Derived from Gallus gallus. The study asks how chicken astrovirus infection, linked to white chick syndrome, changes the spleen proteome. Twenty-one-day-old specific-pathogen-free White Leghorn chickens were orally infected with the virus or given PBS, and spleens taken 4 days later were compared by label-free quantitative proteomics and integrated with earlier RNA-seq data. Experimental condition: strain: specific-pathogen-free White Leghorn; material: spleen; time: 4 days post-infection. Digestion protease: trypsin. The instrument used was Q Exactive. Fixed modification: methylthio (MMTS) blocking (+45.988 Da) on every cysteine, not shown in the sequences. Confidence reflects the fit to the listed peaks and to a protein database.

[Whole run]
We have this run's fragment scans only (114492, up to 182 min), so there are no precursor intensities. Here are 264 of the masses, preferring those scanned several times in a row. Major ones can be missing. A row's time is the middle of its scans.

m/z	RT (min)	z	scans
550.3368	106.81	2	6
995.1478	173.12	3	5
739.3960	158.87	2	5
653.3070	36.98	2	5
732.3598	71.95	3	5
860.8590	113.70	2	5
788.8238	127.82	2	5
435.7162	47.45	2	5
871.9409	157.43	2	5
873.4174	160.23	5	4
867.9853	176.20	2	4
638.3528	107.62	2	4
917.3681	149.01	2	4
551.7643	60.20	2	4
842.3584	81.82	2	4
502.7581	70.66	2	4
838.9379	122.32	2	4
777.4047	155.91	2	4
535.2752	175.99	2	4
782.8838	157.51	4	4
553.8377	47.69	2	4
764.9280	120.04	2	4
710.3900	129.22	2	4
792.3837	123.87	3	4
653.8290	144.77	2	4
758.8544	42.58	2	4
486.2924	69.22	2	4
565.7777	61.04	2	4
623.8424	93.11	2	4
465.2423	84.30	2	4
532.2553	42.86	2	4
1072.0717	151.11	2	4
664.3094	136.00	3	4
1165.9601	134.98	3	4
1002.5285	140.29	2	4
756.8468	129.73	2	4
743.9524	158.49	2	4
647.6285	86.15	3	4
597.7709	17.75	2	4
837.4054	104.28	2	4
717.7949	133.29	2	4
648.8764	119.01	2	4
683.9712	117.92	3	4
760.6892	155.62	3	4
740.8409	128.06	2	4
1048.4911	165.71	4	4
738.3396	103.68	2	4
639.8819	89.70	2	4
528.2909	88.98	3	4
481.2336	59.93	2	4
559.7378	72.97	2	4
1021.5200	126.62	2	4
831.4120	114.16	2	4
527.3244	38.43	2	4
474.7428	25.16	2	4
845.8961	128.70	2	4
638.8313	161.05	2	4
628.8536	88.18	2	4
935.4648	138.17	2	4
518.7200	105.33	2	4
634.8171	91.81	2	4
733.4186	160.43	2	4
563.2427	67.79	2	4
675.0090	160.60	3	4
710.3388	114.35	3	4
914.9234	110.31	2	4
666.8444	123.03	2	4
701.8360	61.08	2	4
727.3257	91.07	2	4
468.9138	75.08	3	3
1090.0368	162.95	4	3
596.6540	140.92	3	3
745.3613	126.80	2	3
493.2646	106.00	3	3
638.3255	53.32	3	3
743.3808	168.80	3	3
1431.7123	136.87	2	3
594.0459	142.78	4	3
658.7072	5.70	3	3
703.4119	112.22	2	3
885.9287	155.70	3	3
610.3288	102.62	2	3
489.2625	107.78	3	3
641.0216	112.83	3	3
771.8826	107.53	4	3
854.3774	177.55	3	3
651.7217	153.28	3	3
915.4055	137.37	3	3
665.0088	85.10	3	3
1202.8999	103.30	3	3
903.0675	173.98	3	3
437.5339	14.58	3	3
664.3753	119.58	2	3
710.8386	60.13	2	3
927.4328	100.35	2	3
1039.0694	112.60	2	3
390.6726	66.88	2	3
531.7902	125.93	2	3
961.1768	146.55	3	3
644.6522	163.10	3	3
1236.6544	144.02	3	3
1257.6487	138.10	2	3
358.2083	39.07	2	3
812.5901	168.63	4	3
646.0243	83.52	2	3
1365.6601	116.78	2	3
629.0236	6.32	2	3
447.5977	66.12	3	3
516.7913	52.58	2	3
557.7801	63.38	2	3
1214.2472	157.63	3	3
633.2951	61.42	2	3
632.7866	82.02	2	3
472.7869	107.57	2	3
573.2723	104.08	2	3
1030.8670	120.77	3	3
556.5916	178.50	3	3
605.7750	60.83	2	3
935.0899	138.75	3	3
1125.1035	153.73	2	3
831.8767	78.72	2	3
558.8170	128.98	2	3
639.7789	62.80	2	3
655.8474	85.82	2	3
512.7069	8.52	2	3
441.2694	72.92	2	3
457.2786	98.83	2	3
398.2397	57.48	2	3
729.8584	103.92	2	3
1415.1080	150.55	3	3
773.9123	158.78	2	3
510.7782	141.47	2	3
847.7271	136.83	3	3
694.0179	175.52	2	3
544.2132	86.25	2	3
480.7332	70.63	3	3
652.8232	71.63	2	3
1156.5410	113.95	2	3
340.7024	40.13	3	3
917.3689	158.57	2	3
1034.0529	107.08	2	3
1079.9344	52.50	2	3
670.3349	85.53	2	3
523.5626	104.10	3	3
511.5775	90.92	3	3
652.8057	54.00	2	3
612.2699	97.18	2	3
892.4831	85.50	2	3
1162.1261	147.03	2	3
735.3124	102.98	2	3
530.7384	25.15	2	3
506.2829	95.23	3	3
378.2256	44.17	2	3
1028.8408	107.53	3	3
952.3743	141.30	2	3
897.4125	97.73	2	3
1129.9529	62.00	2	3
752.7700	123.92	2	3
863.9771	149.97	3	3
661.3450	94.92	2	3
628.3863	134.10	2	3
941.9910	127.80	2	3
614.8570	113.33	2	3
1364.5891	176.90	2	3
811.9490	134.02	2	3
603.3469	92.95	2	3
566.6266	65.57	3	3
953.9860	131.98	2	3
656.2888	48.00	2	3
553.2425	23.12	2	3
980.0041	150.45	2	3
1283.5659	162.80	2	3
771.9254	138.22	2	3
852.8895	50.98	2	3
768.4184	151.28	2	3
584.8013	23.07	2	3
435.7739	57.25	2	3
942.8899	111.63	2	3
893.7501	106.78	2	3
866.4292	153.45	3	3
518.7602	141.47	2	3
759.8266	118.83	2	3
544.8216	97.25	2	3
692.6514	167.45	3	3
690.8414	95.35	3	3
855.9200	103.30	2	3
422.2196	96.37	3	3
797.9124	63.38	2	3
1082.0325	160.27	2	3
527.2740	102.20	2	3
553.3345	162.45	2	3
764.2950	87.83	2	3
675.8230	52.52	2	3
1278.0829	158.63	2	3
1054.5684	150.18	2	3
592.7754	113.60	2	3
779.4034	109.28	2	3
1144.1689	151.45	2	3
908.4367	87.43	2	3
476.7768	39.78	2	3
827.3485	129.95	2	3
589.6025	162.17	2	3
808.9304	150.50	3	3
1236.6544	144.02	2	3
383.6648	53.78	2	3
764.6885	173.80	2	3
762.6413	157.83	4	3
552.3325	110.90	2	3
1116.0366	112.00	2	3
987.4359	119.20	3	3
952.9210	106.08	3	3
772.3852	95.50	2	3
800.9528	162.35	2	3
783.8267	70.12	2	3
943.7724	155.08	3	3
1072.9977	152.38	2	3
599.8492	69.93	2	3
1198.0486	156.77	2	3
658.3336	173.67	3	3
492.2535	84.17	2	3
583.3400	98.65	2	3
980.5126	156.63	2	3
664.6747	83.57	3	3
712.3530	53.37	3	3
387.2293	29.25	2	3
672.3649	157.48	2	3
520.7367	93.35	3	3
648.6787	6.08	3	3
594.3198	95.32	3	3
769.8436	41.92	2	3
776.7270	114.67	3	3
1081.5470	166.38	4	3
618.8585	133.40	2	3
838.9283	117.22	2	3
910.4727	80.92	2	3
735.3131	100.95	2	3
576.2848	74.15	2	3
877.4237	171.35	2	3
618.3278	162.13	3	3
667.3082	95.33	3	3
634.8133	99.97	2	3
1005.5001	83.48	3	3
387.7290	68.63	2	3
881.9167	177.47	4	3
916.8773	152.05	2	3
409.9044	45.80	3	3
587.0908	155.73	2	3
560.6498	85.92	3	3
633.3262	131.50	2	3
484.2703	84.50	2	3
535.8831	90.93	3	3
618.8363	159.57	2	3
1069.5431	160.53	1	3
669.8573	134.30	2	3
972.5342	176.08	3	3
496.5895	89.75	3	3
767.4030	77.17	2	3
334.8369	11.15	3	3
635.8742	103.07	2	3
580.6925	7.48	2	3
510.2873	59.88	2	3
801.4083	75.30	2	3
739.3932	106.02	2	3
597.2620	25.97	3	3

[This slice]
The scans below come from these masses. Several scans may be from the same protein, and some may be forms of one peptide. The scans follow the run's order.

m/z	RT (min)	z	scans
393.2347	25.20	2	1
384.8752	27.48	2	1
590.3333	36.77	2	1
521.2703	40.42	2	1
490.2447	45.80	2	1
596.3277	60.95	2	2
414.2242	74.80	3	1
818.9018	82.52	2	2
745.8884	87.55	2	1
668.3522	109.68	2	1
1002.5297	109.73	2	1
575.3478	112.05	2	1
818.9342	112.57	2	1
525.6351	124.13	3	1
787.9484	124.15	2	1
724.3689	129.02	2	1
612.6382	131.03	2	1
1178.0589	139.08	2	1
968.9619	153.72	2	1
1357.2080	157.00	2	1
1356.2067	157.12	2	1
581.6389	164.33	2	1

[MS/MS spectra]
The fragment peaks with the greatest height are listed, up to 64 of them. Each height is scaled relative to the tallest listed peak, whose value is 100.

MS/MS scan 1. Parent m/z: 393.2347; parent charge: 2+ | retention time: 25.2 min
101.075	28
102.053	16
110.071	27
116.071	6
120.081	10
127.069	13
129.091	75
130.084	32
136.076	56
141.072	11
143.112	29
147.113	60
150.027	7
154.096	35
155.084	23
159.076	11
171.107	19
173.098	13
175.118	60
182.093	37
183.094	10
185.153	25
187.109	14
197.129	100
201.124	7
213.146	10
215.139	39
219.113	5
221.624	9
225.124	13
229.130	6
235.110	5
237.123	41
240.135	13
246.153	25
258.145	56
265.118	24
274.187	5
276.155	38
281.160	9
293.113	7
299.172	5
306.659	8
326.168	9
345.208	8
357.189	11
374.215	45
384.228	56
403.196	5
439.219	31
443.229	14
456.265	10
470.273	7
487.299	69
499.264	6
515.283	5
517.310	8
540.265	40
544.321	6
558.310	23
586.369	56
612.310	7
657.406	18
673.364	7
Best match: QAVLQAR (confident, 99%)
Protein: Glutamine--tRNA ligase (QARS, A0A8V0ZF10)
Peak assignments:
y4	487.299
y1	175.118
y5	586.369
precursor-H2O++	384.228
y3	374.215
b2-H2O	182.093
y2	246.153
y6	657.406
y3-NH3	357.189
b2-H2O isotope	183.094
b3-H2O	281.160
y4-NH3	470.273
y2-NH3	229.130
b3	299.172

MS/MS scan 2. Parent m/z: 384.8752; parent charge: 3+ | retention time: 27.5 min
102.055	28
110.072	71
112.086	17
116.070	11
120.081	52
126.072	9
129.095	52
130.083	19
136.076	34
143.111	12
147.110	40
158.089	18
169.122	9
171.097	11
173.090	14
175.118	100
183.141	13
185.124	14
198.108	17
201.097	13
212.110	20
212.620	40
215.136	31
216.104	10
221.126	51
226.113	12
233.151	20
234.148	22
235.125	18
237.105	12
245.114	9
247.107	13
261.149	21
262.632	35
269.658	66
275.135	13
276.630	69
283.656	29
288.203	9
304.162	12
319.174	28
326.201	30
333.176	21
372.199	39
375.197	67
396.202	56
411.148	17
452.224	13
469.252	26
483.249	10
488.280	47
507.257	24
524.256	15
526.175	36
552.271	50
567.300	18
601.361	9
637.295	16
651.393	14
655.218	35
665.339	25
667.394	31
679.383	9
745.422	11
Best match: HREELLAER (confident, 99%)
Protein: Glutamine--tRNA ligase (QARS, A0A8V0ZF10)
Peak assignments:
y1	175.118
imm H	110.072
b4++	276.630
y3	375.197
y4	488.280
imm E	102.055
b5	665.339
b5++	333.176
b3++	212.110
y1-NH3	158.089
imm R-NH3	112.086
y2	304.162
y5	601.361

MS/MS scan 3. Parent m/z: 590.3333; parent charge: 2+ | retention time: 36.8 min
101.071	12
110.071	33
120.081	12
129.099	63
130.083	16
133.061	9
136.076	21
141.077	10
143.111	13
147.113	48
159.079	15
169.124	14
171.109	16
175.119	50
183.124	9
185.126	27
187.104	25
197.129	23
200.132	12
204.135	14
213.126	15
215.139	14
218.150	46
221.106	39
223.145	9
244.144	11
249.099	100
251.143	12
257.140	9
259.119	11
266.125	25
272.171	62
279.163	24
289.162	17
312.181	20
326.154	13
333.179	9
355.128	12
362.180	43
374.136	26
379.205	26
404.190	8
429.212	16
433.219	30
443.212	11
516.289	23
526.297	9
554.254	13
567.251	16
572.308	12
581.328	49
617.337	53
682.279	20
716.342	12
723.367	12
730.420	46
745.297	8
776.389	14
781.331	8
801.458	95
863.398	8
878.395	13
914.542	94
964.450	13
Best match: QHLALTGGQVR (confident, 99%)
Protein: Glutamine--tRNA ligase (QARS, A0A8V0ZF10)
Peak assignments:
b2-NH3	249.099
y8	801.458
y9	914.542
y6	617.337
y1	175.119
precursor-H2O++	581.328
y7	730.420
b3-NH3	362.180
imm H	110.071
b4-NH3	433.219
b3	379.205
b2	266.125
y5	516.289
internal LT-H2O	197.129
internal LT	215.139
a1	101.071

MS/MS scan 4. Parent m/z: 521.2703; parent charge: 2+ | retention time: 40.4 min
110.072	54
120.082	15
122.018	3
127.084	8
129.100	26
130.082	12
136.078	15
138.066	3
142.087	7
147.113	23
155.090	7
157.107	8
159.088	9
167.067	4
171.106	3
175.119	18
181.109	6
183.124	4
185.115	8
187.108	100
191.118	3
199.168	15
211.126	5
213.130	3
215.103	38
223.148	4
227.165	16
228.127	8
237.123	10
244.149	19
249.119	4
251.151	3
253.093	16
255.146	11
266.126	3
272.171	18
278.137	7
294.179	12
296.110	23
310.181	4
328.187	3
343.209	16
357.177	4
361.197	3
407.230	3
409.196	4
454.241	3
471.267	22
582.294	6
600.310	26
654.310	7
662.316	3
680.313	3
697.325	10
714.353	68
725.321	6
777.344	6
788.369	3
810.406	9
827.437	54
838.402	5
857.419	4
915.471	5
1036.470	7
Best match: DVLNEQAPR (confident, 99%)
Protein: Glutamine--tRNA ligase (QARS, A0A8V0ZF10)
Peak assignments:
a2	187.108
y6	714.353
y7	827.437
b2	215.103
y5	600.310
y4	471.267
y2	272.171
y1	175.119
y3	343.209
y2-NH3	255.146
y6-NH3	697.325
y7-NH3	810.406
y1-H2O	157.107
y5-H2O	582.294
internal LNE	357.177
y4-NH3	454.241
b3	328.187

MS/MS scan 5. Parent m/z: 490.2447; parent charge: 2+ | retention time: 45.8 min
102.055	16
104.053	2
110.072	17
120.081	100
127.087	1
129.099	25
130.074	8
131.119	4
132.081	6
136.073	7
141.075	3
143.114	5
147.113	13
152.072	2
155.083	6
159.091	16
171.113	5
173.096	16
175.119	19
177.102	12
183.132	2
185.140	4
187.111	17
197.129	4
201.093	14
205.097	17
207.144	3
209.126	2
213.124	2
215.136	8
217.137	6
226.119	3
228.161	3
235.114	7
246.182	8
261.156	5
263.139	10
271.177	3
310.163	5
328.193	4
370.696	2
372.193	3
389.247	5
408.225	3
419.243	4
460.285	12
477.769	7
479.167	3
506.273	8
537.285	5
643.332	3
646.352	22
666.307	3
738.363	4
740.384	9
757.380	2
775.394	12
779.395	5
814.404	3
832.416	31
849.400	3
Best match: FGEGEATLR (confident, 99%)
Protein: Glutamine--tRNA ligase (QARS, A0A8V0ZF10)
Peak assignments:
imm F	120.081
y8	832.416
y6	646.352
y1	175.119
b2	205.097
imm E	102.055
y7	775.394
a2	177.102
y4	460.285
y3	389.247
y8-H2O	814.404
y2-NH3	271.177
y7-H2O	757.380

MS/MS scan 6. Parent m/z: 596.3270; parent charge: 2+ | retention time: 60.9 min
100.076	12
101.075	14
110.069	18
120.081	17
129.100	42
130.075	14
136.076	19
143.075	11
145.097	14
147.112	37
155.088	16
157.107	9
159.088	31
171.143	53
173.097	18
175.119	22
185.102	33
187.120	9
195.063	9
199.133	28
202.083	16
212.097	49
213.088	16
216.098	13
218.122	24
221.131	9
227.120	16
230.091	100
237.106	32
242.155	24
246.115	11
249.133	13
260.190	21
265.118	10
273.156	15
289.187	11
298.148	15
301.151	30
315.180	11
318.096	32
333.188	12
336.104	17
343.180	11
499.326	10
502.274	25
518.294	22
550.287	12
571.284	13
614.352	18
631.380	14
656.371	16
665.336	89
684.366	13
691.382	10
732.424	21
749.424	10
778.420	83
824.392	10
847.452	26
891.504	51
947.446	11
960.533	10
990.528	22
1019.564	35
Best match: ATGALLYNAAAR (confident, 99%)
Protein: Glutamine--tRNA ligase (QARS, A0A8V0ZF10)
Peak assignments:
y6	665.336
y7	778.420
y8	891.504
y10	1019.564
b4	301.151
y5	502.274
y1	175.119
imm Y	136.076
a4	273.156
a2	145.097
y1-H2O	157.107

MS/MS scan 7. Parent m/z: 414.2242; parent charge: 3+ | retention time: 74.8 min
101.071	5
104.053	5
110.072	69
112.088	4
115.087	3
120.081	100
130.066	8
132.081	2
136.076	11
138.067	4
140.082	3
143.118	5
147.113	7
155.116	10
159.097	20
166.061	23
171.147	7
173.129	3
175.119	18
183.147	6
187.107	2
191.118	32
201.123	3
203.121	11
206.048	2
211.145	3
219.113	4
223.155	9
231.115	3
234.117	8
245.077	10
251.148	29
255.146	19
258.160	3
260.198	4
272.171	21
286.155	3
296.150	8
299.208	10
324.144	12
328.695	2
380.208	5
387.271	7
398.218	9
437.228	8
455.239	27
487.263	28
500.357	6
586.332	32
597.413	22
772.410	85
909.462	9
Best match: AFIHWVSQPR (confident, 99%)
Protein: Glutamine--tRNA ligase (QARS, A0A8V0ZF10)
Peak assignments:
imm F	120.081
y6	772.410
imm H	110.072
a2	191.118
y5	586.332
internal IH	251.148
y4	487.263
y7++	455.239
y2	272.171
y2-NH3	255.146
y1	175.119
internal HW	324.144
y7	909.462
internal FIH	398.218
internal IH-CO	223.155
internal IHW	437.228
internal HW-CO	296.150
imm Q	101.071
b2	219.113
imm R-NH3	112.088
internal WV-CO	258.160
internal WV	286.155
internal VS	187.107

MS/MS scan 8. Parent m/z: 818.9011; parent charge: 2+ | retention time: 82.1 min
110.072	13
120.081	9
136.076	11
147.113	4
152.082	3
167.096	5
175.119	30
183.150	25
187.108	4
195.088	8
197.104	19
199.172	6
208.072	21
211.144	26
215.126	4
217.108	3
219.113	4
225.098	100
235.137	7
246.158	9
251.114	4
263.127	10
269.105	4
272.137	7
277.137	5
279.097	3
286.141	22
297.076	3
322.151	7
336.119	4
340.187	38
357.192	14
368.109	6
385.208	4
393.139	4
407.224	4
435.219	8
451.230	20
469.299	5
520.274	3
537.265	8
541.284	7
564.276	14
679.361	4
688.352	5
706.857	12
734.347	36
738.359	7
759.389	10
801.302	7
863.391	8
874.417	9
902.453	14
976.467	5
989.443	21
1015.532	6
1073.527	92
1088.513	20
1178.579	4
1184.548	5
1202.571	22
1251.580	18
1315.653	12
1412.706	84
Best match: SHPLEPLEPADFER (confident, 99%)
Protein: Glutamine--tRNA ligase (QARS, A0A8V0ZF10)
Peak assignments:
b2	225.098
y9	1073.527
y12	1412.706
internal PLE	340.187
y6	734.347
y1	175.119
internal PL	211.144
internal PL-CO	183.150
y10	1202.571
y3	451.230
a2	197.104
b5	564.276
imm H	110.072
y11	1315.653
y12++	706.857
imm F	120.081
y9++	537.265
y7	863.391
b3	322.151
y10-H2O	1184.548
y8	976.467
internal PLEPLE	679.361

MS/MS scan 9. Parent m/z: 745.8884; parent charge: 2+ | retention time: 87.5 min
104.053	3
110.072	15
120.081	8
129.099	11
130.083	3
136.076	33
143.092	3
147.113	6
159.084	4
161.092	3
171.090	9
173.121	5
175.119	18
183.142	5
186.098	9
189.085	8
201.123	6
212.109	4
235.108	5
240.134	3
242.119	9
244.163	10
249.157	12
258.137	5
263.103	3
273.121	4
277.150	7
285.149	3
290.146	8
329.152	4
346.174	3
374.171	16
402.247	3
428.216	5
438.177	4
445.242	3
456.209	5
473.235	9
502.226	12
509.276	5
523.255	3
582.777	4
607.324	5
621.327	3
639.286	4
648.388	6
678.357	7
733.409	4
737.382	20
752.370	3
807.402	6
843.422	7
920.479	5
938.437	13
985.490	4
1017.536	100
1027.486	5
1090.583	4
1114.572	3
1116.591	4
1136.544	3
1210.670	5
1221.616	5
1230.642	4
Best match: TSANVPLEFEQVR at M+1 (confident, 99%)
Protein: Nucleolar complex protein 4 homolog (NOC4L, Q5ZJC7)
Peak assignments:
y8	1017.536
y1	175.119
b4	374.171
b5	473.235
imm F	120.081
b2	189.085
y5	678.357
y6	807.402
b5-NH3	456.209
y10-NH3++	607.324
y7	920.479
y8++	509.276
internal SAN	273.121
y9	1116.591
y10	1230.642
a2	161.092
a5	445.242
a4	346.174
y3	402.247

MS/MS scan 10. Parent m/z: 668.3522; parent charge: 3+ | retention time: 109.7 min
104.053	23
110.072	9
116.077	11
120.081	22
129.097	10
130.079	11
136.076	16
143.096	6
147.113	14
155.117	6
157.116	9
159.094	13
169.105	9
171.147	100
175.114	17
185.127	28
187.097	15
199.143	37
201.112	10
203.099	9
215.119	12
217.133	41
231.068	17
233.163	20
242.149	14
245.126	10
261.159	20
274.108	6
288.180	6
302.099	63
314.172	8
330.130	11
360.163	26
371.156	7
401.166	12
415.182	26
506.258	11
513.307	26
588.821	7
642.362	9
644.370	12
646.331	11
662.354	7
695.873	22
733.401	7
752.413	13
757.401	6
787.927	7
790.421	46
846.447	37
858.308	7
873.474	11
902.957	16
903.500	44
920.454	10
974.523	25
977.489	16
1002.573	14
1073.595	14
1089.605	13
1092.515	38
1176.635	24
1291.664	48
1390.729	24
Best match: VVDDALVDSSVLGARPFDK (confident, 99%)
Protein: Glutamine--tRNA ligase (QARS, A0A8V0ZF10)
Peak assignments:
a2	171.147
internal DDA	302.099
y12	1291.664
y7	790.421
y8	903.500
internal PF-CO	217.133
b2	199.143
internal AL	185.127
internal DDAL	415.182
y11	1176.635
y13	1390.729
imm F	120.081
y13++	695.873
y17++	902.957
internal LGA	242.149
y1	147.113
y9	1002.573
y10	1089.605
y14++	752.413
internal VDDA	401.166
internal VDD	330.130
y12++	646.331
y4	506.258
b18-NH3++	920.454
internal PF	245.126
b3	314.172
y15++	787.927
y11++	588.821
y5	662.354
y6	733.401

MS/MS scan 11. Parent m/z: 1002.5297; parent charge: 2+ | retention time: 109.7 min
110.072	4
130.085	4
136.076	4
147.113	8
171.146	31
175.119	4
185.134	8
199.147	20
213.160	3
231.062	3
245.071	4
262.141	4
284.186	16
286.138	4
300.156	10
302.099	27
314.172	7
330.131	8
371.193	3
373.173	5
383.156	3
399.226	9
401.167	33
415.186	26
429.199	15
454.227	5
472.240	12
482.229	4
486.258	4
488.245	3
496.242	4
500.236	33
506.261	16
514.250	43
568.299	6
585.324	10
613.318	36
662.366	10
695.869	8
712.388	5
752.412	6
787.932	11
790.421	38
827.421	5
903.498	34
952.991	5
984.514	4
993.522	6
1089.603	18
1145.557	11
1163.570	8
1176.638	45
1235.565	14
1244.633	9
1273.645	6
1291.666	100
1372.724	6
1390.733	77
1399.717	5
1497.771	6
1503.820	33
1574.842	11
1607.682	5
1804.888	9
Best match: VVDDALVDSSVLGARPFDK at M+1 (confident, 99%)
Protein: Glutamine--tRNA ligase (QARS, A0A8V0ZF10)
Peak assignments:
y12	1291.666
y13	1390.733
y11	1176.638
y7	790.421
b6	613.318
y8	903.498
y14	1503.820
b5	500.236
internal VDDA	401.167
internal DDA	302.099
b2	199.147
y10	1089.603
y4	506.261
b4	429.199
a5	472.240
y15++	787.932
y15	1574.842
a6	585.324
internal DAL	300.156
y5	662.366
internal DALV	399.226
y17	1804.888
y13++	695.869
y1	147.113
internal VDD	330.131
b3	314.172
y12-H2O	1273.645
y13-H2O	1372.724
precursor-NH3++	993.522
y14++	752.412
b7	712.388
b8	827.421
y2	262.141
b5-H2O	482.229
y1-NH3	130.085
internal DD	231.062
y4-H2O	488.245
internal LV	213.160

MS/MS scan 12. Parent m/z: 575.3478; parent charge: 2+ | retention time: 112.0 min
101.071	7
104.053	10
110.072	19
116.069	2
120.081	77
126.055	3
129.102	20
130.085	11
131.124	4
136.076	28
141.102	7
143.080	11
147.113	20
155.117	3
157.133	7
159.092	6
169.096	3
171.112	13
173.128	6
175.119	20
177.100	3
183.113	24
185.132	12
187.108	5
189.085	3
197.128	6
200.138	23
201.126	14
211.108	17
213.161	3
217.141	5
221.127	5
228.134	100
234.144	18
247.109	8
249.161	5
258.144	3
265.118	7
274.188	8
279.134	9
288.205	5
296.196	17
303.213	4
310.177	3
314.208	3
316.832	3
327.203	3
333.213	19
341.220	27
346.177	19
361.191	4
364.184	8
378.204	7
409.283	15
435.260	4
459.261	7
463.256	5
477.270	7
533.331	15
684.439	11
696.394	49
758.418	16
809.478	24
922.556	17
Best match: LNLLYTVVSK (confident, 99%)
Protein: Glutamine--tRNA ligase (QARS, A0A8V0ZF10)
Peak assignments:
b2	228.134
y6	696.394
imm Y	136.076
b3	341.220
y7	809.478
a2	200.138
y1	147.113
y1-H2O	129.102
y3	333.213
internal YTV-H2O	346.177
y2	234.144
y8	922.556
b2-NH3	211.108
y5	533.331
y1-NH3	130.085
internal YTV	364.184
internal YT-H2O	247.109
internal YT	265.118
internal LYTV	477.270
internal LYT	378.204
internal YTVV	463.256
internal VS	187.108
internal VS-H2O	169.096

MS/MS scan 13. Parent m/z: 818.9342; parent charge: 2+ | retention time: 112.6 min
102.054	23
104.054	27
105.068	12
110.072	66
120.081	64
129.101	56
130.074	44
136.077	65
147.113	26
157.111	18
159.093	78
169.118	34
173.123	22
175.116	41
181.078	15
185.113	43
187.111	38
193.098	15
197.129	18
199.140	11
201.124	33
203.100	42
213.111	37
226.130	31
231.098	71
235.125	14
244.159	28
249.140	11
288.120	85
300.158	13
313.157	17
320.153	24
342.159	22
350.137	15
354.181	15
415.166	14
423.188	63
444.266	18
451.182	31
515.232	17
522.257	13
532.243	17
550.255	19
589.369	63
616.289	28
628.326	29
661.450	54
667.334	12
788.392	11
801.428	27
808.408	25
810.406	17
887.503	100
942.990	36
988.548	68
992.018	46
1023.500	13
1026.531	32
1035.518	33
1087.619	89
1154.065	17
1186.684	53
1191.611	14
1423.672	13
Best match: TEGYVVTPNTMALLK (confident, 99%)
Protein: Glutamine--tRNA ligase (QARS, A0A8V0ZF10)
Peak assignments:
y8	887.503
y10	1087.619
b3	288.120
b2	231.098
y9	988.548
imm Y	136.077
a4	423.188
y1-H2O	129.101
y11	1186.684
a2	203.100
b4	451.182
imm M	104.054
y1	147.113
imm E	102.054
b5	550.255
b5-H2O	532.243
internal PNTMA	515.232
internal EGY	350.137
a5	522.257

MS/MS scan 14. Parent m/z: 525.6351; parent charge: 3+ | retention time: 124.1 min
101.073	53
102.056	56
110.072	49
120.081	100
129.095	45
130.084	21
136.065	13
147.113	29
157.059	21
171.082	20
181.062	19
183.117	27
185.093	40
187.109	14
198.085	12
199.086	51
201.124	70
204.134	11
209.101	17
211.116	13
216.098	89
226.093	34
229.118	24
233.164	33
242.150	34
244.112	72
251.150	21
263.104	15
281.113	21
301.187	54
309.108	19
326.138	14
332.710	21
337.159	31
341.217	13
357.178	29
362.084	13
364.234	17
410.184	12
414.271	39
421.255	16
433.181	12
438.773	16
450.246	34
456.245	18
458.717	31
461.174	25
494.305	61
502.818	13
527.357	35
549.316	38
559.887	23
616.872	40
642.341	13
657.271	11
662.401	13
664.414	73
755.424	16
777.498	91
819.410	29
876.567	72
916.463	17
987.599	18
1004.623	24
Best match: NEVDLQVLHLLGPK (confident, 98%)
Protein: Glutamine--tRNA ligase (QARS, A0A8V0ZF10)
Peak assignments:
y7	777.498
a2	216.098
y6	664.414
y8	876.567
y9-NH3++	494.305
imm E	102.056
y3	301.187
imm H	110.072
y11++	616.872
y4	414.271
y5	527.357
y1	147.113
internal DLQ	357.178
y9	1004.623
y1-NH3	130.084
y6++	332.710
y9-NH3	987.599
internal VDLQ	456.245
internal LHL	364.234
internal HLLG	421.255
b3-NH3	326.138
internal LQV	341.217
y9++	502.818

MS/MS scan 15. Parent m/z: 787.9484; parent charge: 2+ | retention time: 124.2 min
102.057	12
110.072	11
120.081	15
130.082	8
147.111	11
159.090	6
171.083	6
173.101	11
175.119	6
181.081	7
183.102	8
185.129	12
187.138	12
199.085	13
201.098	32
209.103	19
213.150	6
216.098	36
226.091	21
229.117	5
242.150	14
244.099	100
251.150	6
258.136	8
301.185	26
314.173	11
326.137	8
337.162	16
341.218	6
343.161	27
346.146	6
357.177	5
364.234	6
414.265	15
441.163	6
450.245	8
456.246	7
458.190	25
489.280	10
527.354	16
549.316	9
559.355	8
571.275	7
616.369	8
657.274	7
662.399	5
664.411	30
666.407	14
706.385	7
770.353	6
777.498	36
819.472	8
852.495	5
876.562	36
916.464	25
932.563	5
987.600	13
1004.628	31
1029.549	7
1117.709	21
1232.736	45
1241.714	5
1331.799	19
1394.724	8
Same neutral mass as scan 14, at another charge and at about the same time. The peaks in common include that scan's y1, y3, y4, y5, y6, y7, y8 and y9.
Best match: NEVDLQVLHLLGPK (confident, 99%)
Protein: Glutamine--tRNA ligase (QARS, A0A8V0ZF10)
Peak assignments:
y11	1232.736
a2	216.098
y7	777.498
y8	876.562
y9	1004.628
y6	664.411
b3	343.161
y3	301.185
b4	458.190
y10	1117.709
y12	1331.799
y5	527.354
y4	414.265
internal LQ	242.150
y12++	666.407
y9-NH3	987.600
imm H	110.072
y1	147.111
y10++	559.355
b3-NH3	326.137
b5	571.275
internal VDLQ	456.246
b13-NH3++	706.385
internal LHL	364.234
internal LH	251.150
internal LQV	341.218
b4-NH3	441.163
internal DLQ	357.177
internal EV	229.117

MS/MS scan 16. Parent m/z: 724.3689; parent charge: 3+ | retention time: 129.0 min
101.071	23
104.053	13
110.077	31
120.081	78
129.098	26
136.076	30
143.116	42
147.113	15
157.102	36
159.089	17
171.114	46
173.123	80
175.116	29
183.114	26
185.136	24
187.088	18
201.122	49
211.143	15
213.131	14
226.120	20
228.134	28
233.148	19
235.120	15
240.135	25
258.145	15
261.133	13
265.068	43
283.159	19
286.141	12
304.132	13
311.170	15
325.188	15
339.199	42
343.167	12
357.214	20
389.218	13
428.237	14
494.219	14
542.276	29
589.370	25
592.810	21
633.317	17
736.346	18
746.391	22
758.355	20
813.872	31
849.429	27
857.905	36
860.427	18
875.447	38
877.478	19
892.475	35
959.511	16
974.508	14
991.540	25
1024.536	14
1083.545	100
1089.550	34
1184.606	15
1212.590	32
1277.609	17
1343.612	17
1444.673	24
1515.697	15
Best match: VGVTVAQATMEPHLLEACVR at M+1 (fairly confident, 95%)
Protein: Glutamine--tRNA ligase (QARS, A0A8V0ZF10)
Peak assignments:
y9	1083.545
b4-H2O	339.199
y15++	857.905
y10	1212.590
y14-NH3++	813.872
y9++	542.276
y1	175.116
y7	849.429
internal GVT-H2O	240.135
y12	1444.673
imm Q	101.071
b4	357.214
y13++	758.355
y6	736.346
y11	1343.612
y13	1515.697
internal GVT	258.145
b12	1184.606
y4	494.219
internal ATM	304.132
imm M	104.053

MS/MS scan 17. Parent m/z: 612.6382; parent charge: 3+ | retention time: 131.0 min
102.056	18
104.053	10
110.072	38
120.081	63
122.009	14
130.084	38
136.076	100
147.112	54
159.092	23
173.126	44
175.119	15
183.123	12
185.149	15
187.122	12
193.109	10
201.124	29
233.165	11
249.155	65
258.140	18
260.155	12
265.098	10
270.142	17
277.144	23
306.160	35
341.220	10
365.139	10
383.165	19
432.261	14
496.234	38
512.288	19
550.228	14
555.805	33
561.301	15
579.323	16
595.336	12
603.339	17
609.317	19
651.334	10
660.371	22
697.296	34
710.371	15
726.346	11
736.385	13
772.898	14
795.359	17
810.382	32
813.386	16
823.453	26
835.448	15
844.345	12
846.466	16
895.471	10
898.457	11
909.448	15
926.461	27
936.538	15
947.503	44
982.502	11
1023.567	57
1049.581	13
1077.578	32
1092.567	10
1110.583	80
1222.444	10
Best match: DRPVEESLVLFEDMR at M+1 (confident, 99%)
Protein: Glutamine--tRNA ligase (QARS, A0A8V0ZF10)
Peak assignments:
imm F	120.081
y2	306.160
y5	697.296
y6	810.382
b8	926.461
imm E	102.056
b7-H2O	795.359
b7	813.386
y1	175.119
y7	909.448
b10-NH3++	561.301
y4	550.228
b6	726.346
imm M	104.053

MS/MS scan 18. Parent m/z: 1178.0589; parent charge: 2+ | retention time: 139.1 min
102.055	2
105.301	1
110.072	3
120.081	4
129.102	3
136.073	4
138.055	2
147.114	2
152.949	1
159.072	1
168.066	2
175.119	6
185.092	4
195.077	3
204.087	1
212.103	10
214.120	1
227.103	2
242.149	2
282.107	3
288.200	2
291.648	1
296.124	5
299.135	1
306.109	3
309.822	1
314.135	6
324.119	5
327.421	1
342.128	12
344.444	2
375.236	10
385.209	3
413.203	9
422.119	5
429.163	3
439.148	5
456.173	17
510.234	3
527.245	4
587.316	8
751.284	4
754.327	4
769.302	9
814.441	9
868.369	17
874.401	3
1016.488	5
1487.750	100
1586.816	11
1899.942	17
Best match: NPEDPSEVPGGFLSDLNPDSLR (fairly confident, 90%)
Protein: Glutamine--tRNA ligase (QARS, A0A8V0ZF10)
Peak assignments:
y14	1487.750
b4	456.173
y18	1899.942
b8	868.369
internal PED	342.128
y15	1586.816
y3	375.236
b2	212.103
y7	814.441
b7	769.302
internal PSEV	413.203
y5	587.316
internal PSE	314.135
y1	175.119
b3-NH3	324.119
internal PSE-H2O	296.124
b4-NH3	439.148
imm F	120.081
b7-H2O	751.284
internal PS	185.092
b2-NH3	195.077
internal EDPS	429.163
internal PE	227.103
imm E	102.055
y2	288.200

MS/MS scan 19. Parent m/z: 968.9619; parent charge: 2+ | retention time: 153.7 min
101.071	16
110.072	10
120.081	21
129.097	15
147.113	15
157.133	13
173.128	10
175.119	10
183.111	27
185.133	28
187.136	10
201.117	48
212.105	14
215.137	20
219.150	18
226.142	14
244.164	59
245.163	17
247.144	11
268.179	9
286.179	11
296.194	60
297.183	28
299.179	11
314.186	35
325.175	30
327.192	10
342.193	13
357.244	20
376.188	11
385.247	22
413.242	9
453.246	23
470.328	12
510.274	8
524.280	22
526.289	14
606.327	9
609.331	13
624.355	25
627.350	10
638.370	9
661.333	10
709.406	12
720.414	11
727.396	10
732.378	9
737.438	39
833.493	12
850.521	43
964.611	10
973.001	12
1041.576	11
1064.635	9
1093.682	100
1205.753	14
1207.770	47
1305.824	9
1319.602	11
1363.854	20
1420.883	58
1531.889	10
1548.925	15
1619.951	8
Best match: FVELEAECPLVAEQWK (fairly confident, 90%)
Protein: Nucleolar complex protein 4 homolog (NOC4L, Q5ZJC7)
Peak assignments:
imm F	120.081
a2	219.150
imm Q	101.071
y1	147.113
b3	376.188
b2	247.144
y11	1319.602
y5	661.333

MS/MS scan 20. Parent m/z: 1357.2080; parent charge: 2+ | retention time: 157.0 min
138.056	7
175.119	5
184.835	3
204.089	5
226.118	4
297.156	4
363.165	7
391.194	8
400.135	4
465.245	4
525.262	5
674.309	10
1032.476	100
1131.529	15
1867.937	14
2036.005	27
Best match: VTITNFPAPQAIDVLVPNFPADESR at M+2 (fairly confident, 85%)
Protein: Glutamine--tRNA ligase (QARS, A0A8V0ZF10)
Peak assignments:
y9	1032.476
y19	2036.005
y10	1131.529
y17	1867.937
y6	674.309
y3	391.194
internal TNF	363.165
internal PQAID	525.262
y1	175.119
internal PAPQA	465.245
internal PQ	226.118
internal APQ	297.156

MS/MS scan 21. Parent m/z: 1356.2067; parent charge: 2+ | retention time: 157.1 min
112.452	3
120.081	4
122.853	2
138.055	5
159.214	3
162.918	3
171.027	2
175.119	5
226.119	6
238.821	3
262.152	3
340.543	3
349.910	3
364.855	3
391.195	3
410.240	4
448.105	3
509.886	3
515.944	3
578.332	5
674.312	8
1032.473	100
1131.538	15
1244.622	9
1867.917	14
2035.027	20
Best match: VTITNFPAPQAIDVLVPNFPADESR (fairly confident, 90%)
Protein: Glutamine--tRNA ligase (QARS, A0A8V0ZF10)
Peak assignments:
y9	1032.473
y10	1131.538
y11	1244.622
y6	674.312
internal PQ	226.119
y1	175.119
internal PAPQAI	578.332
internal PQAI	410.240
imm F	120.081
y3	391.195
y2	262.152

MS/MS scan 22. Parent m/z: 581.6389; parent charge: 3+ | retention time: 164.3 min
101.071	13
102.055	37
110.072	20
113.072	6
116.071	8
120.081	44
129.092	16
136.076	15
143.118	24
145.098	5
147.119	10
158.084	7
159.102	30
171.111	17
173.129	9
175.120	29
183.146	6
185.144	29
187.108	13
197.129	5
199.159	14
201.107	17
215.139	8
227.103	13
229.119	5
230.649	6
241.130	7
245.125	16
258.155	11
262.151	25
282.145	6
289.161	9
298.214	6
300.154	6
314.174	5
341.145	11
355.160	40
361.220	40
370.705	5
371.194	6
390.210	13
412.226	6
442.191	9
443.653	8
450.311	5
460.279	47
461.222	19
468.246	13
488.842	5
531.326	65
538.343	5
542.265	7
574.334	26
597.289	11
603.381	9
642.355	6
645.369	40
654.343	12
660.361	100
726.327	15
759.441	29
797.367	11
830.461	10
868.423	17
Best match: VSPEQIEEAVEAVVSR at M+1 (confident, 99%)
Protein: Glutamine--tRNA ligase (QARS, A0A8V0ZF10)
Peak assignments:
y6	660.361
y5	531.326
y4	460.279
y3	361.220
internal PEQ	355.160
imm E	102.055
y1	175.120
y7	759.441
y2	262.151
y2-NH3	245.125
internal PEQIEE	726.327
b2	187.108
imm Q	101.071
internal PEQI	468.246
b6	654.343
internal PEQIE	597.289
y8	830.461
internal SPEQ	442.191
internal EAV	300.154
internal EQI	371.194
y6-H2O	642.355
internal EAV-H2O	282.145
y4++	230.649

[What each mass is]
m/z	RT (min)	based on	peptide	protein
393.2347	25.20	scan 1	QAVLQAR	QARS
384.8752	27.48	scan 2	HREELLAER	QARS
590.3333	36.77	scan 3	QHLALTGGQVR	QARS
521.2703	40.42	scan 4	DVLNEQAPR	QARS
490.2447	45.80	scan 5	FGEGEATLR	QARS
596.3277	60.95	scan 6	ATGALLYNAAAR	QARS
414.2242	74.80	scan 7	AFIHWVSQPR	QARS
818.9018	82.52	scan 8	SHPLEPLEPADFER	QARS
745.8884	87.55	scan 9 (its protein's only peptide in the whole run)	TSANVPLEFEQVR at M+1	NOC4L (rests on one peptide)
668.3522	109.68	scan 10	VVDDALVDSSVLGARPFDK	QARS
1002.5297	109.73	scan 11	VVDDALVDSSVLGARPFDK at M+1	QARS
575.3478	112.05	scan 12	LNLLYTVVSK	QARS
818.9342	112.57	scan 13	TEGYVVTPNTMALLK	QARS
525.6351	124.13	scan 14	NEVDLQVLHLLGPK	QARS
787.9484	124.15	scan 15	NEVDLQVLHLLGPK	QARS
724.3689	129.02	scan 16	VGVTVAQATMEPHLLEACVR at M+1	QARS
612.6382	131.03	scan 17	DRPVEESLVLFEDMR at M+1	QARS
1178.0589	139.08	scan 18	NPEDPSEVPGGFLSDLNPDSLR	QARS
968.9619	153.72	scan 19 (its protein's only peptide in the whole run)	FVELEAECPLVAEQWK	NOC4L (rests on one peptide)
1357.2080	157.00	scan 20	VTITNFPAPQAIDVLVPNFPADESR at M+2	QARS
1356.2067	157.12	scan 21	VTITNFPAPQAIDVLVPNFPADESR	QARS
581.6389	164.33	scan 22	VSPEQIEEAVEAVVSR at M+1	QARS

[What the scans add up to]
- Scans 1, 2, 3, 4, 5, 6, 7, 8, 10, 11, 12, 13, 14, 15, 16, 17, 18, 20, 21 and 22: 17 peptides of Glutamine--tRNA ligase (QARS, A0A8V0ZF10). These scans cover residues 41-47, 57-68, 102-115, 123-147, 173-186, 245-270, 382-396, 400-408, 492-501, 544-572, 582-606, 681-690 and 705-745 of its 780 residues.
- Scans 9 and 19: 2 peptides of Nucleolar complex protein 4 homolog (NOC4L, Q5ZJC7). These scans cover residues 117-132 and 479-491 of its 508 residues.